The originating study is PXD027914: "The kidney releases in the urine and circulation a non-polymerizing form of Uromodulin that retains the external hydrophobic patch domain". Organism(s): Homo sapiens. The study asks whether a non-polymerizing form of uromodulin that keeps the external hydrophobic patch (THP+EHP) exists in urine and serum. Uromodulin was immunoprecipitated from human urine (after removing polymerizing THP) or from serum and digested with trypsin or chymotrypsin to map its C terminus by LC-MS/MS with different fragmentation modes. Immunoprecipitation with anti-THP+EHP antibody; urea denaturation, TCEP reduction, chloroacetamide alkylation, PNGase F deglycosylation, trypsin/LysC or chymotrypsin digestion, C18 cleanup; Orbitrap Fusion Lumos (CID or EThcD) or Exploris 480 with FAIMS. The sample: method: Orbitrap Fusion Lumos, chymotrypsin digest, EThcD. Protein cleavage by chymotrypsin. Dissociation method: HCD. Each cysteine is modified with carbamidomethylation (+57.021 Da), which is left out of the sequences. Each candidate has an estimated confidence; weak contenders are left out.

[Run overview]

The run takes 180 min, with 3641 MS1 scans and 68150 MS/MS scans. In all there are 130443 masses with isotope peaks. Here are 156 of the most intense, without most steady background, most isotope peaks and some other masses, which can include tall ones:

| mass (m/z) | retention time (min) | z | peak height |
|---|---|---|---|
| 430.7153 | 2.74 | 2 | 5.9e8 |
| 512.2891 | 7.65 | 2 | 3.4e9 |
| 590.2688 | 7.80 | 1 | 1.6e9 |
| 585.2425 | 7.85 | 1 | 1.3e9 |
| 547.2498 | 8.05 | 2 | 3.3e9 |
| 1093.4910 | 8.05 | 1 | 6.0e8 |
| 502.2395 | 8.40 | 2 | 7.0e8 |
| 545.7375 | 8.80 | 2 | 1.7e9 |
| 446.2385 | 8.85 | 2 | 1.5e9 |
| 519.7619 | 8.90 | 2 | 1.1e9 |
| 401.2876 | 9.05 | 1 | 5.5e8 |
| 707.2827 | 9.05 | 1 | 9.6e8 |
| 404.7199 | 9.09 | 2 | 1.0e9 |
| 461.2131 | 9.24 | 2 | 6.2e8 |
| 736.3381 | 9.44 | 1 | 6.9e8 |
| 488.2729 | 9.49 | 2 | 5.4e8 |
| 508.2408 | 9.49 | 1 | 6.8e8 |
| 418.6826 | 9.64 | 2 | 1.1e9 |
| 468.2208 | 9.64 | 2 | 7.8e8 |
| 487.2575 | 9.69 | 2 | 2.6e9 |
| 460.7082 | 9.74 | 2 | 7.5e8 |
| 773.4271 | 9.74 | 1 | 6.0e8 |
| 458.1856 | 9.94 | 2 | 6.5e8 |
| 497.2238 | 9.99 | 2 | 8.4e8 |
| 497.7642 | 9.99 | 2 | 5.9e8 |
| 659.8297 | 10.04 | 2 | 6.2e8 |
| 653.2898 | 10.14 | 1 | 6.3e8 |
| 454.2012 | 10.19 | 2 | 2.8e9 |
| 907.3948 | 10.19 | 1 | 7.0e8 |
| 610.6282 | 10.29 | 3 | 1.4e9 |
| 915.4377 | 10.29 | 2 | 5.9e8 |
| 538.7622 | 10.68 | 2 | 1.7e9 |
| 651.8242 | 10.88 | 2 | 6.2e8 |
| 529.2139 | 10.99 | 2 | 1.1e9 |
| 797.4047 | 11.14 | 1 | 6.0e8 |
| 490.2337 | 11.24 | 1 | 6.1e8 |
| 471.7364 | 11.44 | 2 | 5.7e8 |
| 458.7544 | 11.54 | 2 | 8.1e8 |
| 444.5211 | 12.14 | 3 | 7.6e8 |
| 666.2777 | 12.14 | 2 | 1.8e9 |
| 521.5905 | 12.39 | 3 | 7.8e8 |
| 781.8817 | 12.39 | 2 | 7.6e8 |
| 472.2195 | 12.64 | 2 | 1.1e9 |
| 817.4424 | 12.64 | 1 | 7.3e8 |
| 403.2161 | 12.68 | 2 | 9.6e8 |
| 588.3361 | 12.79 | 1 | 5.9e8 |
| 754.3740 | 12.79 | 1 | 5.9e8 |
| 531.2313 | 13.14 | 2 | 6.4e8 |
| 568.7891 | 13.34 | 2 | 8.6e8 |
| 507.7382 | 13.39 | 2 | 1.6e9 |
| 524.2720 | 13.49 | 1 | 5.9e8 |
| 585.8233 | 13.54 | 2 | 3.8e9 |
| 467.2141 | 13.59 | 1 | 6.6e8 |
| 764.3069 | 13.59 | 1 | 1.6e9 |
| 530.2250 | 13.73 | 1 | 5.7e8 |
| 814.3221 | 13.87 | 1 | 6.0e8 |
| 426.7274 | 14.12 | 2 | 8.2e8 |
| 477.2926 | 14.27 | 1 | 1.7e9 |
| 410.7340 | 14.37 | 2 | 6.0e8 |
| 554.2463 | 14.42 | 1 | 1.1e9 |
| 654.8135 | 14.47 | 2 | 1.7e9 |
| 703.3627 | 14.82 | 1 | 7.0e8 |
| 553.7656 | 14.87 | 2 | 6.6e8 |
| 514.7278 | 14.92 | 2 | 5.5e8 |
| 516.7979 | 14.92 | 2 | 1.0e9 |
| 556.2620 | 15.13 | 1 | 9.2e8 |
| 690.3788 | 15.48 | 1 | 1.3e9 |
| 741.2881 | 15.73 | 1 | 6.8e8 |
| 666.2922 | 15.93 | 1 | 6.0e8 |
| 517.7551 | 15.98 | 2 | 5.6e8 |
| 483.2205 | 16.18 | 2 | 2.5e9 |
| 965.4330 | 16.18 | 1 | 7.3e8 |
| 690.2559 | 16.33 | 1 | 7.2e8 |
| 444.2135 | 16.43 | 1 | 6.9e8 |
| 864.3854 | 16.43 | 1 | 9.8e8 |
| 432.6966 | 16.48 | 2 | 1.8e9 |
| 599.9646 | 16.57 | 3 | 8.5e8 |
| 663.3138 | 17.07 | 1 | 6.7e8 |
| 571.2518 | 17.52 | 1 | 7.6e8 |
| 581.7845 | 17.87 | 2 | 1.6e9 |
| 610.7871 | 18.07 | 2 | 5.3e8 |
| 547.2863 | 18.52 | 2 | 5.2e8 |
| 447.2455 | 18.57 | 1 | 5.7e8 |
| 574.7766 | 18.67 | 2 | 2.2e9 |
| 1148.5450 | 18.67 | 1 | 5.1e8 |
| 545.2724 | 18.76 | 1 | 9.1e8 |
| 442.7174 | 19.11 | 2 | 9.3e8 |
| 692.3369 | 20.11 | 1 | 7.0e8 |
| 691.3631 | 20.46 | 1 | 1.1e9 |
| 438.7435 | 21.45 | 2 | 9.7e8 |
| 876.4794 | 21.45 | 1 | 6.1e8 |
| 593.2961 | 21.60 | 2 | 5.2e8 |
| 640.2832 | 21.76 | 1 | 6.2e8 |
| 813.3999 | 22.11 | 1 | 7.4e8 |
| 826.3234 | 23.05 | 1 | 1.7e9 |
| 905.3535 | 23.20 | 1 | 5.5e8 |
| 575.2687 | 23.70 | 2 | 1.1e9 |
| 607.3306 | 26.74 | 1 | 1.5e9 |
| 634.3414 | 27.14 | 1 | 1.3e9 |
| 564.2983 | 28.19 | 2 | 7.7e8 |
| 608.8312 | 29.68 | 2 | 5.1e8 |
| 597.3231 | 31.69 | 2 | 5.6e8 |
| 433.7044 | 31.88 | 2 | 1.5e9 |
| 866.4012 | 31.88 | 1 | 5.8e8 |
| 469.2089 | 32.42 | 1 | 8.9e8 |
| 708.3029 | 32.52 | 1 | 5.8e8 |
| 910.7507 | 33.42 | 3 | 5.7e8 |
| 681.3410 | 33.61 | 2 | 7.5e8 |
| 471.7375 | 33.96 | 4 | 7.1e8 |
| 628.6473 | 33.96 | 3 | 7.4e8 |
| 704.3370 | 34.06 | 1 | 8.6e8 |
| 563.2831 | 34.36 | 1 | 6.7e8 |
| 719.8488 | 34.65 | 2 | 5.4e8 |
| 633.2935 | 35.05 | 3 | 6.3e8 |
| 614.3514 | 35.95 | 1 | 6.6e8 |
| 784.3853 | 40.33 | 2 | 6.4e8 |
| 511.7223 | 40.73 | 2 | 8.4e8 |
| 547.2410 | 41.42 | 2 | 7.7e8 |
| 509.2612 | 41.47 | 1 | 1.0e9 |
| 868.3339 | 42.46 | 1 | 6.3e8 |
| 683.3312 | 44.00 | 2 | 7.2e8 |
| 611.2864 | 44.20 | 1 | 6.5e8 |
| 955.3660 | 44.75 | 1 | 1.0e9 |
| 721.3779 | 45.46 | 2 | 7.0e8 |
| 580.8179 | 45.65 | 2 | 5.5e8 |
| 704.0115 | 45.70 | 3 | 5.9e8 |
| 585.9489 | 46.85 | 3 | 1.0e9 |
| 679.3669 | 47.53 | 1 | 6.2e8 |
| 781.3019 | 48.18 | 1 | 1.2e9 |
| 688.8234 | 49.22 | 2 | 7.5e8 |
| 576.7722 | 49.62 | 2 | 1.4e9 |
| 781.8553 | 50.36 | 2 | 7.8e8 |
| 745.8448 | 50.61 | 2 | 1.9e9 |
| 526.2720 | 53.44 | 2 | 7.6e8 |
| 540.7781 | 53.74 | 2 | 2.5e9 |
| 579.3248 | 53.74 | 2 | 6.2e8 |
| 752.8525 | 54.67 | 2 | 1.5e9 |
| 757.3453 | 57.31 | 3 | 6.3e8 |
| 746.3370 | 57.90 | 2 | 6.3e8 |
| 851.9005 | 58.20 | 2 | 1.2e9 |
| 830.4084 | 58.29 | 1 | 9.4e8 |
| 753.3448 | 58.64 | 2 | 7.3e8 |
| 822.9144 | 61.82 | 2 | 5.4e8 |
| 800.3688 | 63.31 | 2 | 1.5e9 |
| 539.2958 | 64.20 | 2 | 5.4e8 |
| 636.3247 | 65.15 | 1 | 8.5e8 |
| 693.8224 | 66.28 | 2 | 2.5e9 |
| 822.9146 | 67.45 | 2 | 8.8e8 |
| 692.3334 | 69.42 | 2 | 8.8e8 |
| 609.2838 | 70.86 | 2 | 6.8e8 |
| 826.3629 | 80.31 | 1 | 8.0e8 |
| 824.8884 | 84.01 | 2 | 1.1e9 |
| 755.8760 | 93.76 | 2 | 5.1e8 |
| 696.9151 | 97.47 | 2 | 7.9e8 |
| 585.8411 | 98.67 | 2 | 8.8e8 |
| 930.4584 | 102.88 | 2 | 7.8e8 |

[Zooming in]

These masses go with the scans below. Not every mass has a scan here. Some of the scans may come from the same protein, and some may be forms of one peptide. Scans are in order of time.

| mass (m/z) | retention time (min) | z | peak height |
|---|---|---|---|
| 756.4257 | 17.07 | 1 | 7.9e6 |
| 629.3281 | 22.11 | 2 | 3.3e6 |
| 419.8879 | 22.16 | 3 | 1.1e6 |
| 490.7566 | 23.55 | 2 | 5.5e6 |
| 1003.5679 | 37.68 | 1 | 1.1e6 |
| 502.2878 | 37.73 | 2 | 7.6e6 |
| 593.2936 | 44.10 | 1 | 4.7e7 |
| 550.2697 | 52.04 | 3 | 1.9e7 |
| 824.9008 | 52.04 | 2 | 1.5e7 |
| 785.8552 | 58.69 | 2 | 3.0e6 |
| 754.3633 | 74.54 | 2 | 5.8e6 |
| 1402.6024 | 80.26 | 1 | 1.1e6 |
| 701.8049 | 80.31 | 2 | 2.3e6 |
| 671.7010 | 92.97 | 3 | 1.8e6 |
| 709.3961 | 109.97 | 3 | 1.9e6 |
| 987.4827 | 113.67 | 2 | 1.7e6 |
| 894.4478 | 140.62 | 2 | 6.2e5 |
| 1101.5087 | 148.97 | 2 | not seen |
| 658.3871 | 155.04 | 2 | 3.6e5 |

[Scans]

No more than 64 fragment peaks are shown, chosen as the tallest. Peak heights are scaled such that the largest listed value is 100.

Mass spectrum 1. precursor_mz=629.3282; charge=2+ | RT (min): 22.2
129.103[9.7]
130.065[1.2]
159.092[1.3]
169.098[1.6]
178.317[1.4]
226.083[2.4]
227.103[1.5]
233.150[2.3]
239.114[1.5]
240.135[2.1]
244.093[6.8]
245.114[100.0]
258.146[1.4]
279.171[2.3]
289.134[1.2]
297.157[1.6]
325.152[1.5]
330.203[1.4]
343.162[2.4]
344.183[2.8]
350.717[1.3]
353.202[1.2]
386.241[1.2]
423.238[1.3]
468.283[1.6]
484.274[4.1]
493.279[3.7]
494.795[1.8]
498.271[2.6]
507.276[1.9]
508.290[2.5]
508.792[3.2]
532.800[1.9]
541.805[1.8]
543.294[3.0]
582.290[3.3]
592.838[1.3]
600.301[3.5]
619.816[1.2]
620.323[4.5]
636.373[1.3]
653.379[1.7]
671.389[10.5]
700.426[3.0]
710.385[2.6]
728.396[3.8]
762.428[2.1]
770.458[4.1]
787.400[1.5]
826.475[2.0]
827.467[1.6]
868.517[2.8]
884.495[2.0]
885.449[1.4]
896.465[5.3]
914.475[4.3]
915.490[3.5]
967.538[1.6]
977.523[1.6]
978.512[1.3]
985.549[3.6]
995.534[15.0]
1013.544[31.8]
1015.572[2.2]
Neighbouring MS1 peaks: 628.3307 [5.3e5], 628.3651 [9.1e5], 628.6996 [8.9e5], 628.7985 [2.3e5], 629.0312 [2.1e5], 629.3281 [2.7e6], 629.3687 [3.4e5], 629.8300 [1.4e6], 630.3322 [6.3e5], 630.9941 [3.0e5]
Proposed peptide: ENVKEKWVPE
Assignment confidence: high, 99%
Source protein: Cell division control protein 42 homolog (CDC42, P60953)
Peak labels: 159.09 W immonium, 226.08 b2-H2O+, 227.10 y2-H2O+, 240.14 int KE-H2O, 244.09 b2+, 245.11 y2+, 258.15 int KE, 325.15 b3-H2O+, 343.16 b3+, 344.18 y3+, 386.24 int KEK, 498.27 b8-H2O++, 507.28 b8++, 543.29 int EKWV, 582.29 b5-H2O+, 600.30 b5+, 620.32 precursor-H2O++, 710.39 b6-H2O+, 728.40 b6+, 787.40 y6+, 896.47 b7-H2O+, 914.48 b7+, 915.49 y7+, 985.55 a8+, 995.53 b8-H2O+, 1013.54 b8+

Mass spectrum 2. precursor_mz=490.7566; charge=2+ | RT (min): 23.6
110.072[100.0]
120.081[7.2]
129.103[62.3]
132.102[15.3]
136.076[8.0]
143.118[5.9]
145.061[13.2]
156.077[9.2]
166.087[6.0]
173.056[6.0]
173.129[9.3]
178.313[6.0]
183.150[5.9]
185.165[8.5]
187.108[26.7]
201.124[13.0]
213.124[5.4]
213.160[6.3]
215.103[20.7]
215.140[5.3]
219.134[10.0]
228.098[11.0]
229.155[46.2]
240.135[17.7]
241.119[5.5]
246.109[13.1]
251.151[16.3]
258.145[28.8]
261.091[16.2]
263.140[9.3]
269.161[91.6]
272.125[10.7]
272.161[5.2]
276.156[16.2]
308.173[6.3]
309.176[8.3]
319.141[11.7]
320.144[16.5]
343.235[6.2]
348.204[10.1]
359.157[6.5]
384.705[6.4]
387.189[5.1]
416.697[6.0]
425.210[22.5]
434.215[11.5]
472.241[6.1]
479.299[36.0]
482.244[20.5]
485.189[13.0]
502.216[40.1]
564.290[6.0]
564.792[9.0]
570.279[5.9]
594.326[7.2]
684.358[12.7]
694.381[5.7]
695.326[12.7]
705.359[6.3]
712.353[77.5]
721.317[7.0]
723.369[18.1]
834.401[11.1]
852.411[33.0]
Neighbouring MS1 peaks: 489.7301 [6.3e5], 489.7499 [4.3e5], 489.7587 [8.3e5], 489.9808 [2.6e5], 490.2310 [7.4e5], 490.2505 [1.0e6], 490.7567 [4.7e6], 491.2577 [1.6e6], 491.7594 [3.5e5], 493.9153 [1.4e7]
Proposed peptide: KEEDPIHL
Assignment confidence: high, 99%
Source protein: Low affinity immunoglobulin gamma Fc region receptor III-A (FCGR3A, P08637) (or a close relative)
Peak labels: 110.07 H immonium, 132.10 y1+, 240.14 b2-H2O+, 241.12 b2-NH3+, 251.15 y2-H2O+, 258.15 b2+, 269.16 y2+, 348.20 int PIH, 387.19 b3+, 416.70 b7-NH3++, 425.21 b7++, 479.30 y4+, 482.24 precursor-NH3++, 485.19 b4-NH3+, 502.22 b4+, 594.33 y5+, 684.36 a6+, 695.33 b6-NH3+, 705.36 y6-H2O+, 712.35 b6+, 723.37 y6+, 834.40 y7-H2O+, 852.41 y7+

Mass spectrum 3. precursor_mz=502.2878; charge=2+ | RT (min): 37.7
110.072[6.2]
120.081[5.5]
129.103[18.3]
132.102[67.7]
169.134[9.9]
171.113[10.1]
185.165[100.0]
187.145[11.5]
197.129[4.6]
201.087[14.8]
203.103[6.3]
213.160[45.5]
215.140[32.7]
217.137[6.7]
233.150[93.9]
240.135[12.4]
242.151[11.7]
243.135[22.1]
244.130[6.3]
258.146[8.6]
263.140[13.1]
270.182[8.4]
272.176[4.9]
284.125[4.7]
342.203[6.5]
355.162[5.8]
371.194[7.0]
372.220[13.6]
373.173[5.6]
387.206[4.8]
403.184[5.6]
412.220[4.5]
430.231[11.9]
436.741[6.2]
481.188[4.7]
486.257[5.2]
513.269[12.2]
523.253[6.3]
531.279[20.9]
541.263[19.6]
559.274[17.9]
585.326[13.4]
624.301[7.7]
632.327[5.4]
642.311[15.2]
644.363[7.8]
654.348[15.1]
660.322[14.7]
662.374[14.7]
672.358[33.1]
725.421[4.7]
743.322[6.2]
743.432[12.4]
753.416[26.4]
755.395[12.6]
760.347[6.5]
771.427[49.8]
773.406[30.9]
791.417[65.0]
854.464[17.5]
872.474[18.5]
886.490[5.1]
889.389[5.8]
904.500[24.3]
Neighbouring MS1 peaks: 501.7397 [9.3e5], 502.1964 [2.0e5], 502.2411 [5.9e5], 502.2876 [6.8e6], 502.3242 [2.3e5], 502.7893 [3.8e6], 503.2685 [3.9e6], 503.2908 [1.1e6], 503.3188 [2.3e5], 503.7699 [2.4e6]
Proposed peptide: VLEKDSVTL
Assignment confidence: high, 99%
Source protein: Low affinity immunoglobulin gamma Fc region receptor III-A (FCGR3A, P08637) (or a close relative)
Peak labels: 132.10 y1+, 185.17 a2+, 213.16 b2+, 215.14 y2-H2O+, 233.15 y2+, 240.14 int EK-H2O, 243.14 int LE, 244.13 int KD, 258.15 int EK, 342.20 b3+, 355.16 int EKD-H2O, 373.17 int EKD, 387.21 y7-H2O++, 403.18 int DSVT, 430.23 int KDSV, 436.74 b8++, 486.26 int LEKD, 585.33 b5+, 644.36 y6-H2O+, 654.35 b6-H2O+, 662.37 y6+, 672.36 b6+, 743.43 a7+, 753.42 b7-H2O+, 771.43 b7+, 773.41 y7-H2O+, 791.42 y7+, 854.46 b8-H2O+, 872.47 b8+, 886.49 y8-H2O+, 904.50 y8+

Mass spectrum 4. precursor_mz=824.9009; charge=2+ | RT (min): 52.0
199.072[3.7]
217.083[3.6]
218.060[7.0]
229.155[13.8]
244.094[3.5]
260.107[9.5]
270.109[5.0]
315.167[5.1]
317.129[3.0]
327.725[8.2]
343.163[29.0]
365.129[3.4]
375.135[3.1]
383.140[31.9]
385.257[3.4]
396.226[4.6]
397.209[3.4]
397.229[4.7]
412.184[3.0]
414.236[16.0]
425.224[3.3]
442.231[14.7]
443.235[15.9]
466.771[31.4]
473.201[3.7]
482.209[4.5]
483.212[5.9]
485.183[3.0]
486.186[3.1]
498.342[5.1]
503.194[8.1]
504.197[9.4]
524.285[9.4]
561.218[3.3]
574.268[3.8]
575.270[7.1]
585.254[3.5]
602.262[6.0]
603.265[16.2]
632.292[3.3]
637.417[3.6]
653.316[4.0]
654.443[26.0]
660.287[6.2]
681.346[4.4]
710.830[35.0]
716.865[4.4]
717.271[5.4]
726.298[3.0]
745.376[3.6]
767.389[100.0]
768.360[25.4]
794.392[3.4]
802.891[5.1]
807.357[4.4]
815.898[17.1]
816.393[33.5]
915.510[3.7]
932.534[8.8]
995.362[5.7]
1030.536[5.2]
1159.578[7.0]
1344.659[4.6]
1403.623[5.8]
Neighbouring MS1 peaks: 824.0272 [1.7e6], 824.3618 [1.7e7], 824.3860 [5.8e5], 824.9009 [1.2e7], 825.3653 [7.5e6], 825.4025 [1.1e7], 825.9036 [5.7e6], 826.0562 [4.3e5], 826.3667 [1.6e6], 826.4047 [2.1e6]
Proposed peptide: DTAGQEDYDRLRPL
Assignment confidence: high, 99%
Source protein: Cell division control protein 42 homolog (CDC42, P60953) (or a close relative)
Peak labels: 199.07 b2-H2O+, 217.08 b2+, 229.16 y2+, 270.11 b3-H2O+, 385.26 y3+, 466.77 y7++, 473.20 b5+, 498.34 y4+, 524.29 y8++, 637.42 y5-NH3+, 654.44 y5+, 681.35 y11++, 710.83 b12++, 716.87 y12++, 717.27 b7+, 767.39 y13++, 815.90 precursor-H2O++, 816.39 precursor-NH3++, 915.51 y7-NH3+, 932.53 y7+, 995.36 b9+, 1030.54 y8-NH3+, 1159.58 y9-NH3+, 1344.66 y11-NH3+, 1403.62 b12-NH3+

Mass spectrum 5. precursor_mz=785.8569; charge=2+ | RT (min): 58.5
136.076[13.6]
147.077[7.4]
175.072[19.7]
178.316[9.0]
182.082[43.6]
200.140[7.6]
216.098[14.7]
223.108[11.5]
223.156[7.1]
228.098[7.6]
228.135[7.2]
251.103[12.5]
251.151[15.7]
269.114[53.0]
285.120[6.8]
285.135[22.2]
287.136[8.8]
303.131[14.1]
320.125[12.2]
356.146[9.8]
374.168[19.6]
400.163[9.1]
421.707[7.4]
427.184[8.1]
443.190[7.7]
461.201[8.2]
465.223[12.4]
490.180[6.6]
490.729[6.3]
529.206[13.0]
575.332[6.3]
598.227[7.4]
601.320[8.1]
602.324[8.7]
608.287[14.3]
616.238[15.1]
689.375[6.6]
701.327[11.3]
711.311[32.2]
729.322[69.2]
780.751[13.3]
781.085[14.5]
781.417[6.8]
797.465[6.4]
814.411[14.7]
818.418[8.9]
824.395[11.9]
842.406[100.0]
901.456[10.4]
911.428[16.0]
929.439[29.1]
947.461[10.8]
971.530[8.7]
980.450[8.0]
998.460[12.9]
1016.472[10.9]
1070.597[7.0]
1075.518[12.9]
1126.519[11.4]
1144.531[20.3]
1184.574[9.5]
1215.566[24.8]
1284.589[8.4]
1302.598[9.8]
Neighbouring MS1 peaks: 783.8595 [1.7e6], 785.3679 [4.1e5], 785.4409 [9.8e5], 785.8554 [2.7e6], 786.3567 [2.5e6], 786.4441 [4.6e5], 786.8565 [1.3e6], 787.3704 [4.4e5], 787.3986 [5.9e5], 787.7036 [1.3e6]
Proposed peptide: FHN(deam)ESLISSQASSY
Assignment confidence: high, 99%
Source protein: Low affinity immunoglobulin gamma Fc region receptor III-A (FCGR3A, P08637)
Peak labels: 136.08 Y immonium, 147.08 int SS-CO, 175.07 int SS, 182.08 y1+, 216.10 int SQ, 251.10 y2-H2O+, 269.11 y2+, 285.12 int SSQ-H2O, 285.14 b2+, 287.14 int SQA, 303.13 int SSQ, 356.15 y3+, 374.17 int SSQA, 400.16 b3+, 421.71 b7++, 427.18 y4+, 465.22 b8++, 529.21 b4+, 598.23 b5-H2O+, 608.29 b11++, 616.24 b5+, 701.33 a6+, 711.31 b6-H2O+, 729.32 b6+, 814.41 a7+, 824.40 b7-H2O+, 842.41 b7+, 911.43 b8-H2O+, 929.44 b8+, 998.46 b9-H2O+, 1016.47 b9+, 1126.52 b10-H2O+, 1144.53 b10+, 1215.57 b11+, 1284.59 b12-H2O+, 1302.60 b12+

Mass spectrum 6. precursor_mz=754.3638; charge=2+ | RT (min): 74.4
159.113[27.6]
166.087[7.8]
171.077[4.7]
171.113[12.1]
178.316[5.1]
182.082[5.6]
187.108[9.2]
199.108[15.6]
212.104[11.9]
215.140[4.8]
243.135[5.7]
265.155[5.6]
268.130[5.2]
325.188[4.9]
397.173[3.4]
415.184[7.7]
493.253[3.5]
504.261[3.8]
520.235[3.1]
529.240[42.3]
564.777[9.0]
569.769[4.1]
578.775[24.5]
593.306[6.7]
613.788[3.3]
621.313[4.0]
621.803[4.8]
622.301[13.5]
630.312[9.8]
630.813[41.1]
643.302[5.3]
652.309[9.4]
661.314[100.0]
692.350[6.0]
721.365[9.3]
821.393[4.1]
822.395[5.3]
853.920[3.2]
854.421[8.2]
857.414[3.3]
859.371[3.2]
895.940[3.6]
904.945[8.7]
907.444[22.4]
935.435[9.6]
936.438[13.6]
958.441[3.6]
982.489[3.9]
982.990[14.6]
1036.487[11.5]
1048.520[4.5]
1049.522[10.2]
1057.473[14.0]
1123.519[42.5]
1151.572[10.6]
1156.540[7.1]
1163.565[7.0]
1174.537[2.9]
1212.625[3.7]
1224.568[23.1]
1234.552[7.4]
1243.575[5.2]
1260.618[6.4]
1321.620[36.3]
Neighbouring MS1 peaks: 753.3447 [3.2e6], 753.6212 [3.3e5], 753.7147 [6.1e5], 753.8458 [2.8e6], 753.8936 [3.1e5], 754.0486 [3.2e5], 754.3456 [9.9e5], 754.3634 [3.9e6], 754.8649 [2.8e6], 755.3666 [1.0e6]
Proposed peptide: SVPTSEWQRGDVF
Assignment confidence: high, 99%
Peak labels: 159.11 a2+, 166.09 y1+, 171.11 int PT-CO, 187.11 b2+, 199.11 int PT, 265.16 y2+, 415.18 int PTSE, 564.78 b10++, 593.31 y5+, 652.31 y11-H2O++, 661.31 y11++, 721.37 y6+, 907.44 y7+, 1036.49 y8+, 1123.52 y9+, 1224.57 y10+, 1243.58 b11+, 1321.62 y11+

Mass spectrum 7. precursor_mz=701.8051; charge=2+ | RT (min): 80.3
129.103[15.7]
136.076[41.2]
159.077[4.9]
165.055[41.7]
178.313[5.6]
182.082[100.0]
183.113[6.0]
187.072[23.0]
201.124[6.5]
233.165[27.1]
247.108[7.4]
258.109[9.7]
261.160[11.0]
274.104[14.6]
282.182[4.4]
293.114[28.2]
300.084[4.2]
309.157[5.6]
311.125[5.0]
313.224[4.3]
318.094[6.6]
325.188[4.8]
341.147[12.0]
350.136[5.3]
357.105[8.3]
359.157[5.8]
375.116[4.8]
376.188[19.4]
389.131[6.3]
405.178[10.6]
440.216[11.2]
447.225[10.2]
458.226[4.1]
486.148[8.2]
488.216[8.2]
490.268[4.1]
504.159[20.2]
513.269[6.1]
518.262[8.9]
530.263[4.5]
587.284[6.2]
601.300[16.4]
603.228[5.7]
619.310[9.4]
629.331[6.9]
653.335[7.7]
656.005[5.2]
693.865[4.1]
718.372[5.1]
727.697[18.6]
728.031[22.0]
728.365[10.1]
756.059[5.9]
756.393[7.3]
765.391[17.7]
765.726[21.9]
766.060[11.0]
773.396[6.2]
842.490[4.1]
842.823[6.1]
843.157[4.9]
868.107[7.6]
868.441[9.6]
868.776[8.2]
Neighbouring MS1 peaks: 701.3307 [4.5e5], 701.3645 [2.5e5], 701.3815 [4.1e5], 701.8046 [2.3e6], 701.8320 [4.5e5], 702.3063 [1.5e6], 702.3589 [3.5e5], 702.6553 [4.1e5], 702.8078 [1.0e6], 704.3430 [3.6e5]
Proposed peptide: FIDAATVDDSGEY
Assignment confidence: high, 99%
Source protein: Low affinity immunoglobulin gamma Fc region receptor III-A (FCGR3A, P08637)
Peak labels: 136.08 Y immonium, 182.08 y1+, 233.17 a2+, 258.11 int DAA, 261.16 b2+, 274.10 int SGE, 293.11 y2-H2O+, 300.08 int DDS-H2O, 311.13 y2+, 318.09 int DDS, 350.14 y3-H2O+, 359.16 int DAAT, 375.12 int DDSG, 376.19 b3+, 389.13 int DSGE, 447.23 b4+, 490.27 a5+, 518.26 b5+, 601.30 b6-H2O+, 619.31 b6+, 718.37 b7+

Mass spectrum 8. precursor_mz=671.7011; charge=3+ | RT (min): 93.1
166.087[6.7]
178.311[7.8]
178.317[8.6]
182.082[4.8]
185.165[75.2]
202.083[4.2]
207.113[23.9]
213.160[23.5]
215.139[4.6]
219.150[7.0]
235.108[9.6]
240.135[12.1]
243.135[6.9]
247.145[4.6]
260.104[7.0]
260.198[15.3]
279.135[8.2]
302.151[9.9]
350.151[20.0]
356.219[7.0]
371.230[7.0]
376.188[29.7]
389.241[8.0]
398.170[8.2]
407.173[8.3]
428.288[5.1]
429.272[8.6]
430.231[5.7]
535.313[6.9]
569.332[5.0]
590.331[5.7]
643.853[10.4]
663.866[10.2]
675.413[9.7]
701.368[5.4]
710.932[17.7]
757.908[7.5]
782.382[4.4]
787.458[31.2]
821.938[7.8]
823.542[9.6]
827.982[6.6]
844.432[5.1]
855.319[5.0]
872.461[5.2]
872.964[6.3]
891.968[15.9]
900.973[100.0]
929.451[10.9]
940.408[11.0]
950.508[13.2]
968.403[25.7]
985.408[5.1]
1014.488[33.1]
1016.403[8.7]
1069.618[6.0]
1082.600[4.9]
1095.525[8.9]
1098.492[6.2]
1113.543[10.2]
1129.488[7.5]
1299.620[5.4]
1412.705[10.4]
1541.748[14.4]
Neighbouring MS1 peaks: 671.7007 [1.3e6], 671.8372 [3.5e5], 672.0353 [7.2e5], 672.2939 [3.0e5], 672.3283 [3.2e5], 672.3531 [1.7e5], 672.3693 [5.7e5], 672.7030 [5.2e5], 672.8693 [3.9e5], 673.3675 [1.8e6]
Proposed peptide: LVGTQIDLRDDPSTIEKL
Assignment confidence: high, 99%
Source protein: Cell division control protein 42 homolog (CDC42, P60953)
Peak labels: 185.17 a2+, 213.16 b2+, 215.14 int TI, 243.14 int IE, 260.20 y2+, 371.23 b4+, 389.24 y3+, 643.85 y11++, 701.37 y12++, 757.91 y13++, 787.46 y7+, 821.94 y14++, 872.46 y15++, 872.96 y15++ M+1, 891.97 y16-H2O++, 900.97 y16++, 950.51 y17++

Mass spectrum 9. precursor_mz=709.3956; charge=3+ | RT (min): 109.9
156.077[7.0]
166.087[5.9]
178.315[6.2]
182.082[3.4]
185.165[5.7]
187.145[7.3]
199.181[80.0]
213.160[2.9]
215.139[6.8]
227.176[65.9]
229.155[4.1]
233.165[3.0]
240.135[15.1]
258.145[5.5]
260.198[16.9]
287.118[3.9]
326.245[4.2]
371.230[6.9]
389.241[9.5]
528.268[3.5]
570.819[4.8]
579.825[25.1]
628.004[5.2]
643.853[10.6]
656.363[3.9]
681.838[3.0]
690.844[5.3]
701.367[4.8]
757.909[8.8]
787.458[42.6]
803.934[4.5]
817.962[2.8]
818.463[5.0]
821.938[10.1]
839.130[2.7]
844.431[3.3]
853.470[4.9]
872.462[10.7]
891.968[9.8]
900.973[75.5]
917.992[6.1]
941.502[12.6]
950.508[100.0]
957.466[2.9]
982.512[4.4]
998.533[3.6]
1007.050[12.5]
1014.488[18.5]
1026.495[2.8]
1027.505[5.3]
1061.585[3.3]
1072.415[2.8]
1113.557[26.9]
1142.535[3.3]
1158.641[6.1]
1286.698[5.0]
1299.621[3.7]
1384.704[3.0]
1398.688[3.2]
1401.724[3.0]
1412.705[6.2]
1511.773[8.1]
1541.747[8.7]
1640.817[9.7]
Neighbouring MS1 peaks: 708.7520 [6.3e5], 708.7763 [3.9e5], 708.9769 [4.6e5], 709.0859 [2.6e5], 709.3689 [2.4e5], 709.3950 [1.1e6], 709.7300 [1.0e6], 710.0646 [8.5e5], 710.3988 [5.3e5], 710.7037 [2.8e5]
Relative to scan 8, the neutral mass is about 113.08 Da heavier. Shared peaks include that scan's y7+, y11++, y12++, y13++, y14++, y15++, y16++ and y17++. Shifted by that mass: that scan's b2+ to 326.25 (b3+ here).
Proposed peptide: LLVGTQIDLRDDPSTIEKL
Assignment confidence: high, 99%
Source protein: Cell division control protein 42 homolog (CDC42, P60953)
Peak labels: 185.17 int LV-CO, 187.15 int TI-CO, 199.18 a2+, 213.16 int LV, 215.14 int TI, 227.18 b2+, 240.14 int EK-H2O, 258.15 int EK, 260.20 y2+, 326.25 b3+, 371.23 y3-H2O+, 389.24 y3+, 528.27 int PSTIE, 643.85 y11++, 656.36 int PSTIEK, 701.37 y12++, 757.91 y13++, 787.46 y7+, 803.93 b15-H2O++, 821.94 y14++, 872.46 y15++, 891.97 y16-H2O++, 900.97 y16++, 941.50 y17-H2O++, 950.51 y17++, 998.53 y18-NH3++, 1007.05 y18++, 1286.70 y11+, 1384.70 y12-NH3+, 1401.72 y12+

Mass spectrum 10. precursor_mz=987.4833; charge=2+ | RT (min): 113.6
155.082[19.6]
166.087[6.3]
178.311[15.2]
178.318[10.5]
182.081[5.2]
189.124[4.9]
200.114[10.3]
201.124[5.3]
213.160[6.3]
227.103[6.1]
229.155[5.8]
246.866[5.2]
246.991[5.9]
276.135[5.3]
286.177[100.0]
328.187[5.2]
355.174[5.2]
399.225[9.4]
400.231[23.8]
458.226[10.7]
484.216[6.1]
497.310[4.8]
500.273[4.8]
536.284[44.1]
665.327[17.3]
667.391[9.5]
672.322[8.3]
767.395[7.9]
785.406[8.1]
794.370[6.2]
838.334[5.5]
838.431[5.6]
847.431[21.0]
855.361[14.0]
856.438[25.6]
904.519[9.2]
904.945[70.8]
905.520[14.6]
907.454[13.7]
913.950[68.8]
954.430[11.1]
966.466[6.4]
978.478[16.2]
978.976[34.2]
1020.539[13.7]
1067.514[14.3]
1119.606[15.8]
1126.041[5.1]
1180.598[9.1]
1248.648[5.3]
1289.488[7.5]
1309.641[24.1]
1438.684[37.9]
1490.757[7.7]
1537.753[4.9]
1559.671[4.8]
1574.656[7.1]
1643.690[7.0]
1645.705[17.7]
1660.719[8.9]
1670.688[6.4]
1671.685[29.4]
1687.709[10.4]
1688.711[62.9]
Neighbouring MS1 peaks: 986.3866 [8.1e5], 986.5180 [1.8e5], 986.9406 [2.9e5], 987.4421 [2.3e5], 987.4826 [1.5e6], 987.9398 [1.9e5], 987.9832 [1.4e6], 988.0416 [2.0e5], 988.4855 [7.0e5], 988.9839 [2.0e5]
Proposed peptide: (pyro)-QSRENQEVILEEVRDF
Assignment confidence: high, 99%
Source protein: Sortilin-related receptor (SORL1, Q92673)
Peak labels: 166.09 y1+, 213.16 int VI, 355.17 b3+, 484.22 b4+, 536.28 y4+, 665.33 y5+, 794.37 y6+, 838.33 b7-NH3+, 838.43 b14-H2O++, 847.43 b14++, 855.36 b7+, 904.95 b15++, 907.45 y7+, 954.43 b8+, 978.48 precursor-H2O++, 978.98 precursor-NH3++, 1020.54 y8+, 1067.51 b9+, 1119.61 y9+, 1180.60 b10+, 1248.65 y10+, 1309.64 b11+, 1438.68 b12+, 1490.76 y12+, 1537.75 b13+

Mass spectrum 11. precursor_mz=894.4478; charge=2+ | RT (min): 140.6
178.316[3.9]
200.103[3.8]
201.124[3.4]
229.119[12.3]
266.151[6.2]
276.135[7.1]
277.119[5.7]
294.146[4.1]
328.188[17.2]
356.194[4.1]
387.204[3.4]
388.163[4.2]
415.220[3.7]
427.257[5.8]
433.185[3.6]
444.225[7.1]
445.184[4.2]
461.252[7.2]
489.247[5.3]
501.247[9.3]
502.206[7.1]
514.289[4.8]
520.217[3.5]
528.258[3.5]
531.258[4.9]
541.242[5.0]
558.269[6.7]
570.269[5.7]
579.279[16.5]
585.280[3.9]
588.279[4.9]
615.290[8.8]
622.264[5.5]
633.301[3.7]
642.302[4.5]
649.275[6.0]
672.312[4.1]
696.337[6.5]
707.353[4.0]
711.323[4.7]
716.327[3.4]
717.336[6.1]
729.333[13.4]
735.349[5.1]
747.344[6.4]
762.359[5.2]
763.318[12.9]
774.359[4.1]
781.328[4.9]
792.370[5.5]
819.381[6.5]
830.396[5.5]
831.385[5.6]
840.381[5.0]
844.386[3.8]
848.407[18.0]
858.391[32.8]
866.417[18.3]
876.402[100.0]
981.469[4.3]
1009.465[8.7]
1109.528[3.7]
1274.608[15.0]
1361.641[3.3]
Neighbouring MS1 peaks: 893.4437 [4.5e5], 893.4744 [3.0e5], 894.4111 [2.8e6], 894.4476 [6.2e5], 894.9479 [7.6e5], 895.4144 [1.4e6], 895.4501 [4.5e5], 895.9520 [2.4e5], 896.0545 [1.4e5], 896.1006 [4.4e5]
Proposed peptide: DLVVSPPAPTDPSFAQF
Assignment confidence: fairly high, 90%
Source protein: Alanine aminotransferase 1 (GPT, P24298)
Peak labels: 201.12 a2+, 229.12 b2+, 276.14 y2-H2O+, 277.12 y2-NH3+, 294.15 y2+, 328.19 b3+, 427.26 b4+, 514.29 b5+, 696.34 y6+, 1009.47 y9+, 1274.61 y12+, 1361.64 y13+

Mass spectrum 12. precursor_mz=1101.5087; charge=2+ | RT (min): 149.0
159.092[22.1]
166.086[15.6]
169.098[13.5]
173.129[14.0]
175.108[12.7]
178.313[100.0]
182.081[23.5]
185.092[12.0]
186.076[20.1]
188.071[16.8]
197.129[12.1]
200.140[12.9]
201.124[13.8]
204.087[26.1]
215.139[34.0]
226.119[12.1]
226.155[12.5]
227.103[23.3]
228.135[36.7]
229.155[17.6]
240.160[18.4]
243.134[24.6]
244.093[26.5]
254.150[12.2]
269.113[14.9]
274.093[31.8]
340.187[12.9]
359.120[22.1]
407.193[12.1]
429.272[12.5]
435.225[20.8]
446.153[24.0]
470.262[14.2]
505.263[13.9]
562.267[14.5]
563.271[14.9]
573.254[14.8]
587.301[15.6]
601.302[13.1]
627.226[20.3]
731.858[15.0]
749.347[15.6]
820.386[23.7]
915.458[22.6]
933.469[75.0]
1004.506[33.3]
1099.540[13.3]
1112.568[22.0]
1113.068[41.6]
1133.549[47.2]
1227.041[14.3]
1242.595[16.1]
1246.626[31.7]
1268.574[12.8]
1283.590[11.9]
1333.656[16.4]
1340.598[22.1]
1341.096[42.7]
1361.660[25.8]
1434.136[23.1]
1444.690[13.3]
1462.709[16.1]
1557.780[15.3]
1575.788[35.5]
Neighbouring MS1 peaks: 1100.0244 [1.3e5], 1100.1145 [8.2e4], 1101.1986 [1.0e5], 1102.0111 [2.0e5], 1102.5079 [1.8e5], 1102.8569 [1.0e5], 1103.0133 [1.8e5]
Proposed peptide: AKTAFDDAIAELDTLNEDSY
Assignment confidence: high, 99%
Source protein: 14-3-3 protein gamma (YWHAG, P61981)
Peak labels: 182.08 y1+, 200.14 b2+, 269.11 y2+, 359.12 int NED, 446.15 int NEDS, 627.23 y5+, 731.86 b14++, 749.35 b7+, 820.39 b8+, 915.46 b9-H2O+, 933.47 b9+, 1004.51 b10+, 1133.55 b11+, 1246.63 b12+, 1333.66 a13+, 1361.66 b13+, 1444.69 b14-H2O+, 1462.71 b14+, 1557.78 b15-H2O+, 1575.79 b15+

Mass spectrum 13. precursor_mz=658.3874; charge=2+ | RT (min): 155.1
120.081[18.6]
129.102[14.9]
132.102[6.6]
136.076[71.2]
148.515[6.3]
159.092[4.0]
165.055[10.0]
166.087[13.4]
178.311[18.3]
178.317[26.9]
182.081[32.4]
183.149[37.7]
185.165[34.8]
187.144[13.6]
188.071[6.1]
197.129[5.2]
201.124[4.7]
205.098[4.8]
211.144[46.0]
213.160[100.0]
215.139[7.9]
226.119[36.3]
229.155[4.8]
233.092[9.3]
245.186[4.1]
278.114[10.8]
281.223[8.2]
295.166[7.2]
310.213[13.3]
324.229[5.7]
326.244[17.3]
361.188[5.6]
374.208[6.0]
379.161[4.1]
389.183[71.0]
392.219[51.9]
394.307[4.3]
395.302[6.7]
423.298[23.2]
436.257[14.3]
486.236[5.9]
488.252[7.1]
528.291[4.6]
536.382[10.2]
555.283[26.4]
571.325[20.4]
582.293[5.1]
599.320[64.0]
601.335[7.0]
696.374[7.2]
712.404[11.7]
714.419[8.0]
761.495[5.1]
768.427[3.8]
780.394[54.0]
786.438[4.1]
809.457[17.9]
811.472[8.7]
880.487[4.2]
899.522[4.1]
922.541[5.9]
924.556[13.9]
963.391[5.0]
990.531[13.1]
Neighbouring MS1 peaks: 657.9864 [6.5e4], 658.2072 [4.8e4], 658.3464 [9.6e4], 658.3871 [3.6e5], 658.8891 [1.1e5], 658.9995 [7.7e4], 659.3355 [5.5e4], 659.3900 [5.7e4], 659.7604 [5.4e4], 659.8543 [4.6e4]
Proposed peptide: VLIPIPQYPLY
Assignment confidence: high, 99%
Source protein: Alanine aminotransferase 1 (GPT, P24298)
Peak labels: 136.08 Y immonium, 182.08 y1+, 183.15 int IP-CO, 185.17 a2+, 211.14 int IP, 213.16 b2+, 226.12 int PQ, 295.17 y2+, 324.23 int LIP, 326.24 b3+, 374.21 y3-H2O+, 389.18 int PQY, 392.22 y3+, 395.30 a4+, 423.30 b4+, 436.26 int PIPQ, 486.24 int PQYP, 536.38 b5+, 555.28 y4+, 599.32 int PIPQY, 696.37 int PIPQYP, 761.50 b7+, 780.39 y6+, 924.56 b8+, 990.53 y8+

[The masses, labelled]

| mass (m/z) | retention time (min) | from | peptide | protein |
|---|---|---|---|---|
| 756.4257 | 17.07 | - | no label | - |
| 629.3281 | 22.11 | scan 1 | ENVKEKWVPE | CDC42 |
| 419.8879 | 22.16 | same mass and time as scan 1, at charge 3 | ENVKEKWVPE | CDC42 |
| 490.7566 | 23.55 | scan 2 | KEEDPIHL | FCGR3A (or a close relative) |
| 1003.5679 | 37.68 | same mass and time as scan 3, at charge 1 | VLEKDSVTL | FCGR3A (or a close relative) |
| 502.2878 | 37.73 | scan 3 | VLEKDSVTL | FCGR3A (or a close relative) |
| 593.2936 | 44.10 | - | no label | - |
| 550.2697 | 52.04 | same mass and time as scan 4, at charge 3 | DTAGQEDYDRLRPL | CDC42 (or a close relative) |
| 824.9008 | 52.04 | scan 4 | DTAGQEDYDRLRPL | CDC42 (or a close relative) |
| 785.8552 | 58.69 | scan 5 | FHN(deam)ESLISSQASSY | FCGR3A |
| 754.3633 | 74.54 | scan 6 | SVPTSEWQRGDVF | - |
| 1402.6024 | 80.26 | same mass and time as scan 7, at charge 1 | FIDAATVDDSGEY | FCGR3A |
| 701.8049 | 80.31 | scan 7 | FIDAATVDDSGEY | FCGR3A |
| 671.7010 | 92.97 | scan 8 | LVGTQIDLRDDPSTIEKL | CDC42 |
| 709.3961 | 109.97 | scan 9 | LLVGTQIDLRDDPSTIEKL | CDC42 |
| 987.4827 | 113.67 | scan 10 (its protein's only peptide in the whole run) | (pyro)-QSRENQEVILEEVRDF | SORL1 (rests on one peptide) |
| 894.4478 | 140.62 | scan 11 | DLVVSPPAPTDPSFAQF | GPT |
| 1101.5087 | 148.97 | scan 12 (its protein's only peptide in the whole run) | AKTAFDDAIAELDTLNEDSY | YWHAG (rests on one peptide) |
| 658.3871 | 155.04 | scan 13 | VLIPIPQYPLY | GPT |

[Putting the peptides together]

- Scans 1, 4, 8 and 9: 4 peptides of Cell division control protein 42 homolog (CDC42, P60953). These scans cover residues 57-70, 91-100 and 111-129 of its 191 residues. 1 of the peptides could also come from a close relative.
- Scans 2, 3, 5 and 7: 4 peptides of Low affinity immunoglobulin gamma Fc region receptor III-A (FCGR3A, P08637). These scans cover residues 37-45, 61-87 and 119-126 of its 254 residues. 2 of the peptides could also come from a close relative.
- Scans 11 and 13: 2 peptides of Alanine aminotransferase 1 (GPT, P24298). These scans cover residues 182-192 and 359-375 of its 496 residues.